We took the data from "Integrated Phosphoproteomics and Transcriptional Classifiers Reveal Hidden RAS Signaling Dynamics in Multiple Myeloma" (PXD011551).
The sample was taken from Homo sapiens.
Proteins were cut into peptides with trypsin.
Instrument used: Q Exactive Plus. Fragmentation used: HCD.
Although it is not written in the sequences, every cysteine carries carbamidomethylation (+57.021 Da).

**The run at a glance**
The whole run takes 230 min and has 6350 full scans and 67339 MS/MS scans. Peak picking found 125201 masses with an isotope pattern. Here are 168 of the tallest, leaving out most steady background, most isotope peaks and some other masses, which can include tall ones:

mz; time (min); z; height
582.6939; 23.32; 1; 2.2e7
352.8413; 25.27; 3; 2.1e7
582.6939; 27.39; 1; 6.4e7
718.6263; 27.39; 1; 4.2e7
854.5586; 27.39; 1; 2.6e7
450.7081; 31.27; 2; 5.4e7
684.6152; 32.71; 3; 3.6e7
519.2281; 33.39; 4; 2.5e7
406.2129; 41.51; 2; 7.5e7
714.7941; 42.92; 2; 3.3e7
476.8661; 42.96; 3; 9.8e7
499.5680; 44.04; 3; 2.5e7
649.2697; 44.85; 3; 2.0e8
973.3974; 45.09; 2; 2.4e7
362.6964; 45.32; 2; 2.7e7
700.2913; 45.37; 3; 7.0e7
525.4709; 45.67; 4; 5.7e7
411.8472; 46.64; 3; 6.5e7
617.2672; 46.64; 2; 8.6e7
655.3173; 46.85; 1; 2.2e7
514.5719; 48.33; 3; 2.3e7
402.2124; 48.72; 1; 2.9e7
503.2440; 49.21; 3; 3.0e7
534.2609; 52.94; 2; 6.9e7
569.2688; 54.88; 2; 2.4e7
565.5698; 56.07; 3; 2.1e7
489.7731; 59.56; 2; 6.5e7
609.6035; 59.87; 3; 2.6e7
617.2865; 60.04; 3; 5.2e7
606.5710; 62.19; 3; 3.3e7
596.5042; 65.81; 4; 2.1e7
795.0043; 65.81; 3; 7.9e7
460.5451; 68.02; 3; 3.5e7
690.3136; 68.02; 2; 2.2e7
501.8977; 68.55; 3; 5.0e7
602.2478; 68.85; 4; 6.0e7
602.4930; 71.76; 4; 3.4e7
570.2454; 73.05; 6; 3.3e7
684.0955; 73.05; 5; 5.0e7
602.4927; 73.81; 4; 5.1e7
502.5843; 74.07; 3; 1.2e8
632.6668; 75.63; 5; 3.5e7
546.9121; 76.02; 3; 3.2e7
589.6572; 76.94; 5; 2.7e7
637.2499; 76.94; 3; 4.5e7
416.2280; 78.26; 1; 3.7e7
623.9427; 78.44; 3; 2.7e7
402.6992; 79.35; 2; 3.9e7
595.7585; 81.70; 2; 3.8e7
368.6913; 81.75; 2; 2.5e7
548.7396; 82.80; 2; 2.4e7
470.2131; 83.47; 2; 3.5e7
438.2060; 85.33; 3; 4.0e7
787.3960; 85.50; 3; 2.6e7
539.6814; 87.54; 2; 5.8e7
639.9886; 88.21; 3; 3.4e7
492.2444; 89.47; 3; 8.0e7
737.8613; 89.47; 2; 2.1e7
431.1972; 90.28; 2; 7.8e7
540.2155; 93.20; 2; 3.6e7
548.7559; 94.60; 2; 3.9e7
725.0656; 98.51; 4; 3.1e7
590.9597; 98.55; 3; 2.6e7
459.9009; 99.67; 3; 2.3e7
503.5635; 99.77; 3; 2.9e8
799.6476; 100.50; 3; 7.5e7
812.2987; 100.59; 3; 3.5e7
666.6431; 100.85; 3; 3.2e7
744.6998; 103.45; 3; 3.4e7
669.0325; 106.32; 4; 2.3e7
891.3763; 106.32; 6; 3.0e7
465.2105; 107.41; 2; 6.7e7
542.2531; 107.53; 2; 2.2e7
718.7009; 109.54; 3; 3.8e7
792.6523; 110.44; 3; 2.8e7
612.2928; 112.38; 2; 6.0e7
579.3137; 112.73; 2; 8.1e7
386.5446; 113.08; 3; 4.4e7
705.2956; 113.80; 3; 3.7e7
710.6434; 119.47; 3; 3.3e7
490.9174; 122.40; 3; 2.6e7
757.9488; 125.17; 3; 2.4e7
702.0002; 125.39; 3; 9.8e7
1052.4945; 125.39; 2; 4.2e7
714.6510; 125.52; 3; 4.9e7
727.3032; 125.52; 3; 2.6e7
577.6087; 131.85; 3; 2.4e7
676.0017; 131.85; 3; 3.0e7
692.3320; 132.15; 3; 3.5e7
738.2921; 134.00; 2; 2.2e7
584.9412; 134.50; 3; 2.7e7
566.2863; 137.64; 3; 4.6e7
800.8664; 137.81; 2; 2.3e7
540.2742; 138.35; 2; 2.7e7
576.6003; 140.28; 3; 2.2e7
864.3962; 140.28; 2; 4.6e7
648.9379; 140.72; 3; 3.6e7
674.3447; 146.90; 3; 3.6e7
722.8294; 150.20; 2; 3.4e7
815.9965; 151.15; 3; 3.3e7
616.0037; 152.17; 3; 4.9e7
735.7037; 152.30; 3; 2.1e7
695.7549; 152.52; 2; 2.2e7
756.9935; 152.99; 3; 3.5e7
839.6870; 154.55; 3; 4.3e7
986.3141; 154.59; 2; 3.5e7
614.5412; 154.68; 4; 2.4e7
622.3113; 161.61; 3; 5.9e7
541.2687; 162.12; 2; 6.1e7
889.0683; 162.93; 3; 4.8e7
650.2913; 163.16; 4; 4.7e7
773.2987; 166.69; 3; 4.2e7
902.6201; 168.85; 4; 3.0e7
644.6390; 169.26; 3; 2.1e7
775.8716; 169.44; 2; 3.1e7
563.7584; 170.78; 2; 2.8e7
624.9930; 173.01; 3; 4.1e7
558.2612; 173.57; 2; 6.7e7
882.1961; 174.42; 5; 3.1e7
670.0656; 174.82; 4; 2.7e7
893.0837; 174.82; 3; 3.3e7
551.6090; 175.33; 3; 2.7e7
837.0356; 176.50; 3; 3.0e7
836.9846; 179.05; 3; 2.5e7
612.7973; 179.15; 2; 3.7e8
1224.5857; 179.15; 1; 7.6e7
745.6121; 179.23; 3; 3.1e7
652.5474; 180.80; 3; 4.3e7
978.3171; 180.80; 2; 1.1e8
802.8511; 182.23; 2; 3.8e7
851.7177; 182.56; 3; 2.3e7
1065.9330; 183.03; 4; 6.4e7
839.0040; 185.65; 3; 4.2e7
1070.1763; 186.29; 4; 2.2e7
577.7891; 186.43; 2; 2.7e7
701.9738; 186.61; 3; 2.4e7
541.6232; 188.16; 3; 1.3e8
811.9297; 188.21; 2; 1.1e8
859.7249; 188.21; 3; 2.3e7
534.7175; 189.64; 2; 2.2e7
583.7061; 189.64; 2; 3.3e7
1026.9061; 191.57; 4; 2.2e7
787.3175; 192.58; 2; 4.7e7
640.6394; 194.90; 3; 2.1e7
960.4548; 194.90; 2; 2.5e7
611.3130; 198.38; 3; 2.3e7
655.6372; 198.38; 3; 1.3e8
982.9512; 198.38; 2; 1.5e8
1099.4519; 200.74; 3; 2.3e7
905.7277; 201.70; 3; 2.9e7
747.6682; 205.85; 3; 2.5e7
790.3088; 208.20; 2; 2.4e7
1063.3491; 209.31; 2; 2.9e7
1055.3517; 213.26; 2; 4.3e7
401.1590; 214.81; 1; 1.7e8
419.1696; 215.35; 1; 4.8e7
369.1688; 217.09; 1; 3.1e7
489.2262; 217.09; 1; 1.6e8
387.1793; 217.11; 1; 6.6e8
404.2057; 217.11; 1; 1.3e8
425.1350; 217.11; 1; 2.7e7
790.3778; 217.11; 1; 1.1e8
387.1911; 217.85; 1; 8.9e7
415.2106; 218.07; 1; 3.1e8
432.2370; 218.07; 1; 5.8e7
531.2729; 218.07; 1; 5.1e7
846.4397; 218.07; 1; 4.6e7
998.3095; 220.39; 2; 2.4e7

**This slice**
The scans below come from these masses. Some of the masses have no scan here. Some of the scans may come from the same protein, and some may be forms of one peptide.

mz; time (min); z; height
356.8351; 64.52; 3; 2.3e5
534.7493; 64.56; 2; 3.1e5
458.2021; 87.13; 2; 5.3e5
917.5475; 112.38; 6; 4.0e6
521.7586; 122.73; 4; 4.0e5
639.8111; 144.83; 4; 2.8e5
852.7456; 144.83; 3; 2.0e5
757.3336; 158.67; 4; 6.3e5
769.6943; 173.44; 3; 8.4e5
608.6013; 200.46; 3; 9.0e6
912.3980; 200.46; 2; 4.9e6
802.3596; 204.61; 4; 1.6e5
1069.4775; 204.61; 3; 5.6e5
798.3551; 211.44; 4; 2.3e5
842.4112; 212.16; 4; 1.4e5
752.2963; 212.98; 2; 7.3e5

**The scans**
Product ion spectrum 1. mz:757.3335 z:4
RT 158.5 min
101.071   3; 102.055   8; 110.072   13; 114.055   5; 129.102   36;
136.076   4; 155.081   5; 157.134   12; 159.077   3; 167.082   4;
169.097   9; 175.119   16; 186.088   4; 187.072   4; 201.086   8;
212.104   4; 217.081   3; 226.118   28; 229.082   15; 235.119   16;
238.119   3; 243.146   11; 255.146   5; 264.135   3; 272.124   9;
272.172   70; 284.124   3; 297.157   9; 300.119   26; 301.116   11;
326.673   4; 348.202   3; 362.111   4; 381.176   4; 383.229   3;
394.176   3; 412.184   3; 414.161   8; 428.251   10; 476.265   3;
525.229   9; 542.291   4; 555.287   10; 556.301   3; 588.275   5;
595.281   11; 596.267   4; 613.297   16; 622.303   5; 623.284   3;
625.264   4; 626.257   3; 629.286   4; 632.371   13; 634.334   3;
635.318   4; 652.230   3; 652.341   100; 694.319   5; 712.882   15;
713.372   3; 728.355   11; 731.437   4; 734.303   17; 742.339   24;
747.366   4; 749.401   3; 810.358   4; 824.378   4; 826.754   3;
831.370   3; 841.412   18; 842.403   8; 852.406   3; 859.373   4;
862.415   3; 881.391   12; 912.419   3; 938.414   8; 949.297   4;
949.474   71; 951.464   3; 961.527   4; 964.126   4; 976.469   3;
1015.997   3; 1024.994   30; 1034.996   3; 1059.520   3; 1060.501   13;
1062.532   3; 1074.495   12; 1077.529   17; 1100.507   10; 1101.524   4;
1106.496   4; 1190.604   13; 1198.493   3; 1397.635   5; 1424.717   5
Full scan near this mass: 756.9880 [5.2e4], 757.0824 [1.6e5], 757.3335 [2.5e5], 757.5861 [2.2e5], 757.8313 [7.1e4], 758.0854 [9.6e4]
Putative IDs:
* ADANKAEVPGAT[+79.9663]GGDS[+79.9663]PHLQPAEPPGEPR with an M+1 precursor (prob. 85%)
* another sequence or form (prob. 15%)
What each peak is:
101.071	Q immonium
102.055	E immonium
110.072	H immonium
159.077	a2
175.119	y1
187.072	b2
226.118	int PGA
255.146	y2-NH3
272.172	y2
284.124	int PGE
297.157	int QPA
301.116	int DAN
326.673	y6(2+)
348.202	int PHL
381.176	int EPPG
428.251	int KAEV
555.287	y5
634.334	y6-H2O
635.318	y6-NH3
652.341	y6
747.366	y14-H3PO4(2+)
852.406	y8
949.474	y9
1059.520	y10-H2O
1060.501	y10-NH3
1077.529	y10
1190.604	y11
1424.717	y13

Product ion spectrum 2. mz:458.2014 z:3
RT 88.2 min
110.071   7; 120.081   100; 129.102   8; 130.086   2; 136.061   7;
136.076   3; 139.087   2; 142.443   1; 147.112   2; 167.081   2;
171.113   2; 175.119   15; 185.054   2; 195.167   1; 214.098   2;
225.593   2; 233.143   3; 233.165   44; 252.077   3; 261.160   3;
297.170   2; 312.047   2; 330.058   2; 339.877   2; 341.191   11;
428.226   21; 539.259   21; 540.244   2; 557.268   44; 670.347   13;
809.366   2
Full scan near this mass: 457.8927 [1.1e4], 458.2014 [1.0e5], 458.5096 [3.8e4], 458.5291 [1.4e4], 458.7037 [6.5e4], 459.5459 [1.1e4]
Putative IDs: unidentified

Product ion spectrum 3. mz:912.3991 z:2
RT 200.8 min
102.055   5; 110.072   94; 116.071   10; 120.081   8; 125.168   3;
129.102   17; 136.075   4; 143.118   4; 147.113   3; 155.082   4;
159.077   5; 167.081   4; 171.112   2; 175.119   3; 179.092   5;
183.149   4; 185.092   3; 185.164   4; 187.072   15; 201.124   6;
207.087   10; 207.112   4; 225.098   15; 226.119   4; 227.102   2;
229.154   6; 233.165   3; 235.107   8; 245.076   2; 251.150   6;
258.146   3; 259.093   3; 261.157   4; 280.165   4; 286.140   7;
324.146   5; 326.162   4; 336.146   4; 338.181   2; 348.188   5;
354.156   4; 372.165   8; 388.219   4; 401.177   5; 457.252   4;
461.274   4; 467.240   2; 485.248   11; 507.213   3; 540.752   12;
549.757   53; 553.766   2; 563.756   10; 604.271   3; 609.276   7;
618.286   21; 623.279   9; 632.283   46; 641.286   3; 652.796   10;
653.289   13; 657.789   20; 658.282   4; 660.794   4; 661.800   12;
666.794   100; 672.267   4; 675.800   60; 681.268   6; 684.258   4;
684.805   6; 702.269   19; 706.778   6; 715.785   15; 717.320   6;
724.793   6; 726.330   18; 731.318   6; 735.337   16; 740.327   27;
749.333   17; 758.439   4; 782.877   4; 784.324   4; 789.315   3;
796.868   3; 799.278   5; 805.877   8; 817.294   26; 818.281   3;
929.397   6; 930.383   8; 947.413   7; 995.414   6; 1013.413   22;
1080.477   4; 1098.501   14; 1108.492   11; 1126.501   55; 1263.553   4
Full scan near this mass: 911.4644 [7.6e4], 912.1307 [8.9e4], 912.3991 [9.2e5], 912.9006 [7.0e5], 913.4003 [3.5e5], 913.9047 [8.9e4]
Putative IDs:
* EDREGDDLT[+79.9663]LHSFLP (prob. 99%)
What each peak is:
102.055	a1
110.072	H immonium
116.071	y1
120.081	F immonium
159.077	int EG-CO
187.072	int EG
207.087	int HS-H2O
207.112	int SF-CO
225.098	int HS
229.154	y2
233.165	int FL-CO
235.107	int SF
245.076	b2
251.150	int LH
261.157	int FL
338.181	int LHS
354.156	int HSF-H2O
372.165	int HSF
401.177	b3
485.248	int LHSF
507.213	b9-H3PO4(2+)
563.756	b10-H3PO4(2+)
632.283	b11-H3PO4(2+)
672.267	b11-H2O(2+)
675.800	b12-H3PO4(2+)
681.268	b11(2+)
684.258	b6-H2O
702.269	b6
715.785	b12-H2O(2+)
724.793	b12(2+)
749.333	b13-H3PO4(2+)
789.315	b13-H2O(2+)
799.278	b7-H2O
805.877	b14-H3PO4(2+)
817.294	b7
930.383	b8
1013.413	b9-H3PO4
1126.501	b10-H3PO4
1263.553	b11-H3PO4

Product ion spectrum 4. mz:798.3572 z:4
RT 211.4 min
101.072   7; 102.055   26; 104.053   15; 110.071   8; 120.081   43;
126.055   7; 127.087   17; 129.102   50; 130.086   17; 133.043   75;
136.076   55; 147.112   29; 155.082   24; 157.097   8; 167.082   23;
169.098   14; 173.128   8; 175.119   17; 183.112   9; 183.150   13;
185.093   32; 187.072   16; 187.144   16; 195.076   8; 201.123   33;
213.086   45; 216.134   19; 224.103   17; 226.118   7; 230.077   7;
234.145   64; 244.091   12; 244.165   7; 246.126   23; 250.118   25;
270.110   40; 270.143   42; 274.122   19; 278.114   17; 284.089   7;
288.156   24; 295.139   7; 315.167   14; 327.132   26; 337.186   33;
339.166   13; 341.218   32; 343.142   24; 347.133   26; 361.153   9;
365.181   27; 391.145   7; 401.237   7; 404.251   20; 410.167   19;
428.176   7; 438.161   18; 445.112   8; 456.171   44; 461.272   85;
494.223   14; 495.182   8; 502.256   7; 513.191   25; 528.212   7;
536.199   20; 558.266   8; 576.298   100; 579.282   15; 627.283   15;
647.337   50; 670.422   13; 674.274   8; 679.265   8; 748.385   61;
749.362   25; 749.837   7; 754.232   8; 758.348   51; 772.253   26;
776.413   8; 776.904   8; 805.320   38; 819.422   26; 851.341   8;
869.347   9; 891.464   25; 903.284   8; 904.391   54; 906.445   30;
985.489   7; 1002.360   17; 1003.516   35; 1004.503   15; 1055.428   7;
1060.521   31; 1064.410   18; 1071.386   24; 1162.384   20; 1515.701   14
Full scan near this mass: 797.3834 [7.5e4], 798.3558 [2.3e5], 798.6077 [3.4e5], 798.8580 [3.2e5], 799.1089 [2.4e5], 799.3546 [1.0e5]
Putative IDs:
* NYS[+79.9663]PTEMVCISSLLPDGGEGPSATAN[+0.9840]GGLSK (prob. 90%)
What each peak is:
102.055	E immonium
104.053	M immonium
127.087	int GP-CO
129.102	y1-H2O
130.086	y1-NH3
133.043	C(cam) immonium
136.076	Y immonium
147.112	y1
155.082	int GP
157.097	int PS-CO
167.082	int PS-H2O
173.128	int IS-CO
183.112	int IS-H2O
185.093	int PS
187.072	int GE
201.123	int IS
213.086	int PD
216.134	y2-H2O
230.077	int DGG
234.145	y2
244.091	int GGE
246.126	int CI-CO
250.118	a2
270.110	int PDG
270.143	int ISS-H2O
274.122	int CI
278.114	b2
288.156	int ISS
315.167	y7-H2O(2+)
327.132	int PDGG
343.142	int CIS-H2O
347.133	b3-H3PO4
361.153	int CIS
391.145	int MVC
401.237	int ISSL
404.251	y4
445.112	b3
456.171	int PDGGE
461.272	y5
502.256	y11(2+)
513.191	int PDGGEG
576.298	y6
647.337	y7
674.274	b6-H3PO4
748.385	y8
749.837	y17-NH3(2+)
754.232	b6-H2O
758.348	y17(2+)
772.253	b6
805.320	b7-H3PO4
819.422	y9
903.284	b7
904.391	b8-H3PO4
906.445	y10
985.489	y11-H2O
1002.360	b8
1003.516	y11
1060.521	y12
1064.410	b9-H3PO4
1162.384	b9
1515.701	y17

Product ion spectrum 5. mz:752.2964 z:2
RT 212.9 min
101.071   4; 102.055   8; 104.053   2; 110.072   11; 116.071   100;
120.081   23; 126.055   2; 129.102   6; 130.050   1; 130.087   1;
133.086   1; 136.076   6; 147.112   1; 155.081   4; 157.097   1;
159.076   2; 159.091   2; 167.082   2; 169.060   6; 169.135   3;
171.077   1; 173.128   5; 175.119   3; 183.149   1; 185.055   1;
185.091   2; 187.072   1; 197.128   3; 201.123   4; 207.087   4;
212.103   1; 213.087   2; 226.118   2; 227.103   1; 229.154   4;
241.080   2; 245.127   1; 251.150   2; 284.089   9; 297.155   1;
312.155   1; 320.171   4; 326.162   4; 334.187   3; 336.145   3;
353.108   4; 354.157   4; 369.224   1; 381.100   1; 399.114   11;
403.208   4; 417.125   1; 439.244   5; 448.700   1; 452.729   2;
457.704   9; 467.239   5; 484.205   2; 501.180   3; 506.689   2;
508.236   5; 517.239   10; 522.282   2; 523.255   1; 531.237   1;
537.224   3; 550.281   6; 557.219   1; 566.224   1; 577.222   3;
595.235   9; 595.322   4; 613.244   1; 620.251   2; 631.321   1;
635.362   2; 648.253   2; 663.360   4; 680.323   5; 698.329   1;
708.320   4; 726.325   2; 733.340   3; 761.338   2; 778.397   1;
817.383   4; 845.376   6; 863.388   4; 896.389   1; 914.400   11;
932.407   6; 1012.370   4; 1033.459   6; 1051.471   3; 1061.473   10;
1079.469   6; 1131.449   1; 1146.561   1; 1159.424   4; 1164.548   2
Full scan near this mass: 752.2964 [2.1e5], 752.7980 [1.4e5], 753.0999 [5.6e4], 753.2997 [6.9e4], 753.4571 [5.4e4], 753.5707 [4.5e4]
Putative IDs:
* EGDDLT[+79.9663]LHS[+79.9663]FLP (prob. 99%)
What each peak is:
102.055	a1
110.072	H immonium
116.071	y1
120.081	F immonium
159.076	a2
169.060	b2-H2O
187.072	b2
229.154	y2
251.150	int LH
284.089	b3-H2O
399.114	b4-H2O
417.125	b4
613.244	b6-H3PO4
726.325	b7-H3PO4
863.388	b8-H3PO4

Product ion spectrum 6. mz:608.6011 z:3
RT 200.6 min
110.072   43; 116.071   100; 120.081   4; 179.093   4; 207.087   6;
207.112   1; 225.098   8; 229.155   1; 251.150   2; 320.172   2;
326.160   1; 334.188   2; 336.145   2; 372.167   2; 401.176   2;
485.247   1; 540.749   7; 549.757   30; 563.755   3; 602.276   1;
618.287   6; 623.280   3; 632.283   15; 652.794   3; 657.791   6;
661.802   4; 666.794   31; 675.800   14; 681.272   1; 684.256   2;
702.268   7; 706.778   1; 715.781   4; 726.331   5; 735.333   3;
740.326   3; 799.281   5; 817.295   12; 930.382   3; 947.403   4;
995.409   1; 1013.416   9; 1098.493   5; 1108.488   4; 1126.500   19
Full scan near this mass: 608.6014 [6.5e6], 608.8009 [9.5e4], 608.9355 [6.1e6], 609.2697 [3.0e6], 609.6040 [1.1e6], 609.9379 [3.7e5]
The same neutral mass as scan 3, at another charge and at about the same time. Shared peaks include that scan's b3, b6, b7, b8, b11(2+), y1 and y2.
Putative IDs:
* EDREGDDLT[+79.9663]LHSFLP (prob. 99%)
What each peak is:
110.072	H immonium
116.071	y1
120.081	F immonium
207.087	int HS-H2O
225.098	int HS
229.155	y2
251.150	int LH
372.167	int HSF
401.176	b3
485.247	int LHSF
563.755	b10-H3PO4(2+)
632.283	b11-H3PO4(2+)
675.800	b12-H3PO4(2+)
681.272	b11(2+)
684.256	b6-H2O
702.268	b6
715.781	b12-H2O(2+)
799.281	b7-H2O
817.295	b7
930.382	b8
1013.416	b9-H3PO4
1126.500	b10-H3PO4

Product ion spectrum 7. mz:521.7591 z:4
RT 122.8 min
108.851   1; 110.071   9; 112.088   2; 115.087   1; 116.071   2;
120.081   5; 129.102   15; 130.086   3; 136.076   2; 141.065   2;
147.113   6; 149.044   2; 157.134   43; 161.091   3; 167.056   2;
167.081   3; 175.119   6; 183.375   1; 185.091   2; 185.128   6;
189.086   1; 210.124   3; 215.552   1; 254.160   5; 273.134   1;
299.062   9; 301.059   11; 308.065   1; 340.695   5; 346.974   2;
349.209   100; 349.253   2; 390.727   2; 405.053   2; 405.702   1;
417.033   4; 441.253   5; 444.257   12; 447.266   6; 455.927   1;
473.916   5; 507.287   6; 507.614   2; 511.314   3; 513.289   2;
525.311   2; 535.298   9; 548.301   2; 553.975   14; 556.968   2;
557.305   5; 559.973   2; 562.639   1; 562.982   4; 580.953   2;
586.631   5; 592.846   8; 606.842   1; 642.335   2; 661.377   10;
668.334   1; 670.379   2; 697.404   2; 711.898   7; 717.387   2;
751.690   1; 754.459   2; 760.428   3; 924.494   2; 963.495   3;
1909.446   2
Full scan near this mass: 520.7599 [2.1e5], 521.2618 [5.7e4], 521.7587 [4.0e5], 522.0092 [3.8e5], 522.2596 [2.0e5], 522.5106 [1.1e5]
Putative IDs:
* ALTT[+79.9663]PTHYKLT[+79.9663]PRPATR (prob. 65%)
* ALT[+79.9663]TPTHYKLT[+79.9663]PRPATR (prob. 20%)
* another sequence or form (prob. 15%)
The peaks do not settle the modification site.
What each peak is, taking the likeliest candidate:
110.071	H immonium
112.088	R-NH3 immonium
136.076	Y immonium
157.134	a2
175.119	y1
185.128	b2
254.160	int PR
340.695	y6-NH3(2+)
349.209	y6(2+)
390.727	y7-H3PO4(2+)
444.257	y4
447.266	y8-H3PO4(2+)
473.916	y11(3+)
511.314	y9-H3PO4(2+)
592.846	y10-H3PO4(2+)
661.377	y11-H3PO4(2+)
697.404	y6
711.898	y12-H3PO4(2+)
760.428	y13-H3PO4(2+)

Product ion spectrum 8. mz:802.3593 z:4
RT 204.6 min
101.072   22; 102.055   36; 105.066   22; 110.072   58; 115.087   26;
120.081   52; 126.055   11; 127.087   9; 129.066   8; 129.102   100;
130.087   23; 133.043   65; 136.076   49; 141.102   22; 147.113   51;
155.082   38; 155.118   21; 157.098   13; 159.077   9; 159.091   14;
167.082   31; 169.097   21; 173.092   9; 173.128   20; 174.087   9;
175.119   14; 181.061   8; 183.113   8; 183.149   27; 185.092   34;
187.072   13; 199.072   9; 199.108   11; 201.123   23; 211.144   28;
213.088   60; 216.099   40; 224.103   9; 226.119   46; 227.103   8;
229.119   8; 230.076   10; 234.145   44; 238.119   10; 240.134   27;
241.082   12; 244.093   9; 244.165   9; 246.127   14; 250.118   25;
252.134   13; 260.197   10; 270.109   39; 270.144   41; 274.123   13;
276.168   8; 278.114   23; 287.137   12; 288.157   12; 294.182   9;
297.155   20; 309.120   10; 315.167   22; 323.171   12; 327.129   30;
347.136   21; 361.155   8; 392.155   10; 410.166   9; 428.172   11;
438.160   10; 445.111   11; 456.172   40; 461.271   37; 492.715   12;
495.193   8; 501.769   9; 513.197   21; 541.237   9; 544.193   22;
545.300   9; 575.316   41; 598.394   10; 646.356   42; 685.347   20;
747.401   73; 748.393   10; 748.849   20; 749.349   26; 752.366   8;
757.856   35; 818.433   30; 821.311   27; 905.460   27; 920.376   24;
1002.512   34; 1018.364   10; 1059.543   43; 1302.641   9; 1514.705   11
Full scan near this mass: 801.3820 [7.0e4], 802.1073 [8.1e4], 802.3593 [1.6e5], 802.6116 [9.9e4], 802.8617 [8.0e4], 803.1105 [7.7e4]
Putative IDs:
* NYS[+79.9663]PTEM[+15.9949]VCISSLLPDGGEGPSATANGGLSK with an M+1 precursor (prob. 98%)
What each peak is:
102.055	E immonium
129.102	y1-H2O
130.087	y1-NH3
133.043	C(cam) immonium
136.076	Y immonium
147.113	y1
230.076	int DGG
234.145	y2
244.093	int GGE
250.118	a2
270.109	int PDG
278.114	b2
287.137	int TAN
288.157	y6(2+)
315.167	y7-NH3(2+)
327.129	int PDGG
347.136	b3-H3PO4
361.155	int CIS
445.111	b3
456.172	int PDGGE
461.271	y5
501.769	y11(2+)
513.197	int PDGGEG
575.316	y6
646.356	y7
747.401	y8
748.849	y17-H2O(2+)
749.349	y17-NH3(2+)
757.856	y17(2+)
818.433	y9
821.311	b7-H3PO4
905.460	y10
920.376	b8-H3PO4
1002.512	y11
1018.364	b8
1059.543	y12
1302.641	y15
1514.705	y17

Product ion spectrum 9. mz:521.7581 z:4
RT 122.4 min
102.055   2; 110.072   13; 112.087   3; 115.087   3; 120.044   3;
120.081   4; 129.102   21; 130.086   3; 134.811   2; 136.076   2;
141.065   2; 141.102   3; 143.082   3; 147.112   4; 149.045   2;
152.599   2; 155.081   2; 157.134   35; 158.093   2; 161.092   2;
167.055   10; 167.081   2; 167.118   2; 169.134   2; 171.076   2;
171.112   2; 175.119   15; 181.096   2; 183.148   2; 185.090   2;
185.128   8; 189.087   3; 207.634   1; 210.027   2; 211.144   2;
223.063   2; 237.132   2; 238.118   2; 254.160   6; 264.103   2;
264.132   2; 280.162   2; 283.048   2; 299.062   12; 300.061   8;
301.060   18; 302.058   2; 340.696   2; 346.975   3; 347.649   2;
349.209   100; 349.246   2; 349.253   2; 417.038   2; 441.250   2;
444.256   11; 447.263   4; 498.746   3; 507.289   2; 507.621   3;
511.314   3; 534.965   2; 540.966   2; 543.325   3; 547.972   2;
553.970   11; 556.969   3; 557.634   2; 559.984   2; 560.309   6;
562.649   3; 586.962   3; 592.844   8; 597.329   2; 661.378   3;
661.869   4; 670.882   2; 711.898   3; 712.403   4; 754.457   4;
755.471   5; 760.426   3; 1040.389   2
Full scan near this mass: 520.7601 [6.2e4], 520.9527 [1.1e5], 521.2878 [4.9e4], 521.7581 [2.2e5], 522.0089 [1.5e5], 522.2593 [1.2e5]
Putative IDs:
* ALTT[+79.9663]PTHYKLT[+79.9663]PRPATR (prob. 75%)
* ALT[+79.9663]TPTHYKLT[+79.9663]PRPATR (prob. 25%)
The peaks do not settle the modification site.
What each peak is, taking the likeliest candidate:
110.072	H immonium
112.087	R-NH3 immonium
136.076	Y immonium
157.134	a2
158.093	y1-NH3
167.118	b2-H2O
175.119	y1
185.128	b2
254.160	int PR
340.696	y6-NH3(2+)
349.209	y6(2+)
444.256	y4
447.263	y8-H3PO4(2+)
511.314	y9-H3PO4(2+)
560.309	y9(2+)
592.844	y10-H3PO4(2+)
661.378	y11-H3PO4(2+)
711.898	y12-H3PO4(2+)
712.403	y12-H3PO4(2+)+i
760.426	y13-H3PO4(2+)

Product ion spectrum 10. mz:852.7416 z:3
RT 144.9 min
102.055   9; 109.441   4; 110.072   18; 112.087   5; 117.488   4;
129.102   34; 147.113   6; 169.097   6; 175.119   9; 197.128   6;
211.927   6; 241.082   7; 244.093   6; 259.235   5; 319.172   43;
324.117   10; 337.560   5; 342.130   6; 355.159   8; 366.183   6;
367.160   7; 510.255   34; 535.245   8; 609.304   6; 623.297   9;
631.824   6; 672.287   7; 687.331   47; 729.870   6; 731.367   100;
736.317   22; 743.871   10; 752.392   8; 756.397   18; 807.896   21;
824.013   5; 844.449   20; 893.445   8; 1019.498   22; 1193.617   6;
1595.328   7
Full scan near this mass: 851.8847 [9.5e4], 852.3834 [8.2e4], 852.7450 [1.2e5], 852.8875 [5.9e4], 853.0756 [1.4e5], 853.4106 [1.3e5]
Putative IDs:
* ARVVNTDHGS[+79.9663]PEQLQIPVTDSGR (prob. 99%)
What each peak is:
102.055	E immonium
110.072	H immonium
112.087	R-NH3 immonium
175.119	y1
197.128	int PV
319.172	y3
355.159	int PEQ
366.183	y7(2+)
510.255	b10-H3PO4(2+)
535.245	y5
623.297	b12-H3PO4(2+)
672.287	b12(2+)
687.331	b13-H3PO4(2+)
731.367	y7
736.317	b13(2+)
743.871	b14-H3PO4(2+)
756.397	b7
807.896	b15-H3PO4(2+)
844.449	y8
1019.498	b10-H3PO4

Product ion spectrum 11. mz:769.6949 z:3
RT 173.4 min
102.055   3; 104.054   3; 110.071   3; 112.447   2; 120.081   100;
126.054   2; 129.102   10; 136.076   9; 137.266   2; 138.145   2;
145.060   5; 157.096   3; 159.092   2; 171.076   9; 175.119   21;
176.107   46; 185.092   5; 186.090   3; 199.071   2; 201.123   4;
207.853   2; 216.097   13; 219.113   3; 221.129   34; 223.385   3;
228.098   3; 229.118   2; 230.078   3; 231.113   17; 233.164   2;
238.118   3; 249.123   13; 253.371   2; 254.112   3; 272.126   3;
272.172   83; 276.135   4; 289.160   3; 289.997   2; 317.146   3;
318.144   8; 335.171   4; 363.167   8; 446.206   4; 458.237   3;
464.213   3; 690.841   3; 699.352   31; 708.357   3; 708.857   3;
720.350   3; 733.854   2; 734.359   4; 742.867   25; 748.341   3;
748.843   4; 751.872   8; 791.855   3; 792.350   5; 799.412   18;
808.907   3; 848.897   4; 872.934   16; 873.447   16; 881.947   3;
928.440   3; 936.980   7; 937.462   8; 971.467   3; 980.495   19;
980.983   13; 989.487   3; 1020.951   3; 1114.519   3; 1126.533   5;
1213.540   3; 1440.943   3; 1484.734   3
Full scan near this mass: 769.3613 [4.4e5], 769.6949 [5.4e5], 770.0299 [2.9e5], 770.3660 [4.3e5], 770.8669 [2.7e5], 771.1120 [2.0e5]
Putative IDs:
* FTSGAFLSPSVSVQECRT[+79.9663]PR with an M+1 precursor (prob. 80%)
* FTSGAFLSPS[+79.9663]VSVQECRTPR with an M+1 precursor (prob. 5%)
* another sequence or form (prob. 15%)
The peaks do not settle the modification site.
What each peak is, taking the likeliest candidate:
102.055	E immonium
120.081	F immonium
145.060	int SG
157.096	int SP-CO
175.119	y1
185.092	int SP
201.123	int LS
216.097	int SGA
219.113	int AF
221.129	a2
231.113	b2-H2O
249.123	b2
254.112	int SPS-H2O
272.126	int SPS
272.172	y2
276.135	int GAF
317.146	int TSGA
318.144	b3-H2O
363.167	int SGAF
446.206	b5-H2O
464.213	b5
699.352	y12-H3PO4(2+)
742.867	y13-H3PO4(2+)
748.341	y12(2+)
748.843	y12(2+)+i
791.855	y13(2+)
799.412	y14-H3PO4(2+)
928.440	y7-H3PO4
936.980	y17-H3PO4(2+)
980.495	y18-H3PO4(2+)
1484.734	y13-H3PO4

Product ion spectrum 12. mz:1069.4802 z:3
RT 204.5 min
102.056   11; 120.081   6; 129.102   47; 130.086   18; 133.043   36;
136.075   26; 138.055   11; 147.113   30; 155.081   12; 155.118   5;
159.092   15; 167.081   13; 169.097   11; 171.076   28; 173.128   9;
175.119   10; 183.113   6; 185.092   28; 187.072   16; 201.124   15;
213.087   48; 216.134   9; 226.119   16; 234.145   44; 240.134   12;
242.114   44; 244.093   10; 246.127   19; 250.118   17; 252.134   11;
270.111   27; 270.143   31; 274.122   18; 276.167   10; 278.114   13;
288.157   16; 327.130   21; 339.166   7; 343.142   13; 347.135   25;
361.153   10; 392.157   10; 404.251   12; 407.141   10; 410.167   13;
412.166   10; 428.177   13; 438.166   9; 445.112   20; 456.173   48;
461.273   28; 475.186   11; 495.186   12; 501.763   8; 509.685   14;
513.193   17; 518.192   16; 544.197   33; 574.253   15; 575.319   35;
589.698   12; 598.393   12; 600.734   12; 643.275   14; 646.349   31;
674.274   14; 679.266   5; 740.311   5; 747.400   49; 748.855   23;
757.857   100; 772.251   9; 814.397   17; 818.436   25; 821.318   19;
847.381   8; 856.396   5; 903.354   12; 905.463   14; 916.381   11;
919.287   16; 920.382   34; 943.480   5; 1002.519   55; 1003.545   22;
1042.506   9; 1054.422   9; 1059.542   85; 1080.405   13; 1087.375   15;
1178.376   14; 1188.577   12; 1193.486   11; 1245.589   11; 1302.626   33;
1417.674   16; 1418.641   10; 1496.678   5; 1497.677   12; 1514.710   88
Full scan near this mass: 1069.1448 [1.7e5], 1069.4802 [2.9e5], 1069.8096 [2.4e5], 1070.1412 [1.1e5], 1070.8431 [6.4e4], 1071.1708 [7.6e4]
Putative IDs:
* NYS[+79.9663]PTEM[+15.9949]VCISSLLPDGGEGPSATANGGLSK with an M+1 precursor (prob. 99%)
What each peak is:
102.056	E immonium
129.102	y1-H2O
130.086	y1-NH3
133.043	C(cam) immonium
136.075	Y immonium
147.113	y1
155.081	int GP
167.081	int PS-H2O
173.128	int IS-CO
183.113	int IS-H2O
185.092	int PS
187.072	int GE
201.124	int IS
213.087	int PD
216.134	y2-H2O
234.145	y2
242.114	int GPS
244.093	int GGE
246.127	int CI-CO
250.118	a2
270.111	int PDG
274.122	int CI
278.114	b2
288.157	y6(2+)
327.130	int PDGG
343.142	int CIS-H2O
347.135	b3-H3PO4
361.153	int CIS
404.251	y4
407.141	int M[+15.9949]VC
445.112	b3
456.173	int PDGGE
461.273	y5
475.186	int PTEM[+15.9949]
501.763	y11(2+)
513.193	int PDGGEG
574.253	int PTEM[+15.9949]V
575.319	y6
646.349	y7
674.274	b6-H3PO4
747.400	y8
748.855	y17-H2O(2+)
757.857	y17(2+)
772.251	b6
814.397	y18(2+)
818.436	y9
821.318	b7-H3PO4
905.463	y10
919.287	b7
920.382	b8-H3PO4
1002.519	y11
1042.506	y12-NH3
1059.542	y12
1080.405	b9-H3PO4
1178.376	b9
1188.577	y13
1193.486	b10-H3PO4
1245.589	y14
1302.626	y15
1417.674	y16
1496.678	y17-H2O
1497.677	y17-NH3
1514.710	y17

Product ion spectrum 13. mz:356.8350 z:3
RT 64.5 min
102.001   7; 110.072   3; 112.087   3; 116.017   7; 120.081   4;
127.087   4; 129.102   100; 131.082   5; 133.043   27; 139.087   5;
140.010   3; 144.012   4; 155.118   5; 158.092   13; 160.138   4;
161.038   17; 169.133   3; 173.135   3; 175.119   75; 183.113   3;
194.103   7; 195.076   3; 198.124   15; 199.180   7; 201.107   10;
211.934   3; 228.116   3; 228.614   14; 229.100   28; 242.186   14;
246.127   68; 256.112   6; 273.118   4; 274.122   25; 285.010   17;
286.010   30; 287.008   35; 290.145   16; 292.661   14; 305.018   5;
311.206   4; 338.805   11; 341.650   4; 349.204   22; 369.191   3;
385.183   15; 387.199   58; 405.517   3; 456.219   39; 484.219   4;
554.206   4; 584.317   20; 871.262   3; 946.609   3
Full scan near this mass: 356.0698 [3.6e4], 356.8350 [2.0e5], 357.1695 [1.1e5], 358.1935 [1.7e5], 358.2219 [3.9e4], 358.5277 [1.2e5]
Putative IDs:
* CLIKS[+79.9663]PDR (prob. 99%)
What each peak is:
112.087	R-NH3 immonium
133.043	a1
158.092	y1-NH3
175.119	y1
194.103	y3(2+)
228.614	y4-H3PO4(2+)
242.186	int IK
246.127	a2
256.112	b2-H2O
273.118	y2-NH3
274.122	b2
290.145	y2
292.661	b5-H3PO4(2+)
341.650	b5(2+)
349.204	y6-H3PO4(2+)
369.191	b3-H2O
456.219	y4-H3PO4
584.317	b5-H3PO4

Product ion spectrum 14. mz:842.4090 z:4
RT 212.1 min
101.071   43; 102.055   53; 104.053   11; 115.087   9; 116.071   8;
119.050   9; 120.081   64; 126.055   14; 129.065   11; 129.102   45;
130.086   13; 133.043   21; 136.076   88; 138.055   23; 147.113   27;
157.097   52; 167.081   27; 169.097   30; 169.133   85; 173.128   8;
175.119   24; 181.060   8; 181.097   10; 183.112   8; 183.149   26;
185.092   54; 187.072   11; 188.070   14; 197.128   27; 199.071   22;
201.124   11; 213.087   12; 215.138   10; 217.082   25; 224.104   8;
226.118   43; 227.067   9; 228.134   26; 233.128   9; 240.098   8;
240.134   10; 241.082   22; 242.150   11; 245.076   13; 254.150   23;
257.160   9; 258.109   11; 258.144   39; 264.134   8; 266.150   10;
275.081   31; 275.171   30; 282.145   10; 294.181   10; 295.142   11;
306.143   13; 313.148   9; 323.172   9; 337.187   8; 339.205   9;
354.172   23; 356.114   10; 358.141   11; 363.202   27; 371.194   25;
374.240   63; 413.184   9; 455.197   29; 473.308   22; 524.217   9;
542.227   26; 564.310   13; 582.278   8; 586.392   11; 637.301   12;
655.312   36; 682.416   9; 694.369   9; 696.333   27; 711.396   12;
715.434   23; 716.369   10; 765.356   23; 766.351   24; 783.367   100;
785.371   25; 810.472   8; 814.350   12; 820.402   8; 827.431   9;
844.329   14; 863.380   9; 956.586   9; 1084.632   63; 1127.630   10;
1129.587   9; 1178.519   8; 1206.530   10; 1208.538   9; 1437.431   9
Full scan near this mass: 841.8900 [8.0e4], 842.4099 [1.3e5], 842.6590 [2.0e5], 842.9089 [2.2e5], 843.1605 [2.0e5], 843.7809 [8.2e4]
Putative IDs:
* SPPMELQPPVS[+79.9663]PQQSECNPVGALQELVVQK (prob. 80%)
* SPPMELQPPVSPQQS[+79.9663]ECNPVGALQELVVQK (prob. 10%)
The peaks do not settle the modification site.
What each peak is, taking the likeliest candidate:
101.071	Q immonium
102.055	E immonium
104.053	M immonium
129.102	y1-H2O
130.086	y1-NH3
133.043	C(cam) immonium
147.113	y1
157.097	a2
167.081	b2-H2O
185.092	b2
228.134	int VGA
242.150	int GAL
254.150	a3
257.160	y2-H2O
258.144	y2-NH3
264.134	b3-H2O
275.171	y2
282.145	b3
294.181	int PPV
323.172	int QPP
339.205	int LQP
358.141	int PME
371.194	int ELQ
374.240	y3
413.184	b4
455.197	int PPME
473.308	y4
524.217	b5-H2O
542.227	b5
586.392	y5
637.301	b6-H2O
655.312	b6
696.333	int PPMELQ
715.434	y6
765.356	b7-H2O
783.367	b7
1084.632	y10

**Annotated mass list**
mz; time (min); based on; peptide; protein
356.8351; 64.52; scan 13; CLIKS[+79.9663]PDR; NUP98
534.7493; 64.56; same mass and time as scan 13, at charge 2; CLIKS[+79.9663]PDR; NUP98
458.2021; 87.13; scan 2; no label; -
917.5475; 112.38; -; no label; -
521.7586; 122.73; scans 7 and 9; ALTT[+79.9663]PTHYKLT[+79.9663]PRPATR (site uncertain); NUP98
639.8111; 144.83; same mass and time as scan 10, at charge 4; ARVVNTDHGS[+79.9663]PEQLQIPVTDSGR; SDE2
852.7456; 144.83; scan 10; ARVVNTDHGS[+79.9663]PEQLQIPVTDSGR; SDE2
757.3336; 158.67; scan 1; ADANKAEVPGAT[+79.9663]GGDS[+79.9663]PHLQPAEPPGEPR with an M+1 precursor; MYEF2
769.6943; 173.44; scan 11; FTSGAFLSPSVSVQECRT[+79.9663]PR with an M+1 precursor (site uncertain); NUP98
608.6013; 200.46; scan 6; EDREGDDLT[+79.9663]LHSFLP; SELPLG
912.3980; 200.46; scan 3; EDREGDDLT[+79.9663]LHSFLP; SELPLG
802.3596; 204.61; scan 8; NYS[+79.9663]PTEM[+15.9949]VCISSLLPDGGEGPSATANGGLSK with an M+1 precursor; SELPLG
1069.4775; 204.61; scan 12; NYS[+79.9663]PTEM[+15.9949]VCISSLLPDGGEGPSATANGGLSK with an M+1 precursor; SELPLG
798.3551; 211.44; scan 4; NYS[+79.9663]PTEMVCISSLLPDGGEGPSATAN[+0.9840]GGLSK; SELPLG
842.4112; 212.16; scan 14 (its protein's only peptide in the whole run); SPPMELQPPVS[+79.9663]PQQSECNPVGALQELVVQK (site uncertain); TARBP2 (rests on one peptide)
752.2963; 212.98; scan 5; EGDDLT[+79.9663]LHS[+79.9663]FLP; SELPLG

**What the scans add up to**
- Scans 3, 4, 5, 6, 8 and 12: 3 peptides of P-selectin glycoprotein ligand 1 (SELPLG, Q14242). These scans cover residues 356-386 and 398-412 of its 412 residues.
- Scans 7, 9, 11 and 13: 3 peptides of Nuclear pore complex protein Nup98-Nup96 (NUP98, P52948). These scans cover residues 543-559, 835-842 and 1053-1072 of its 1817 residues.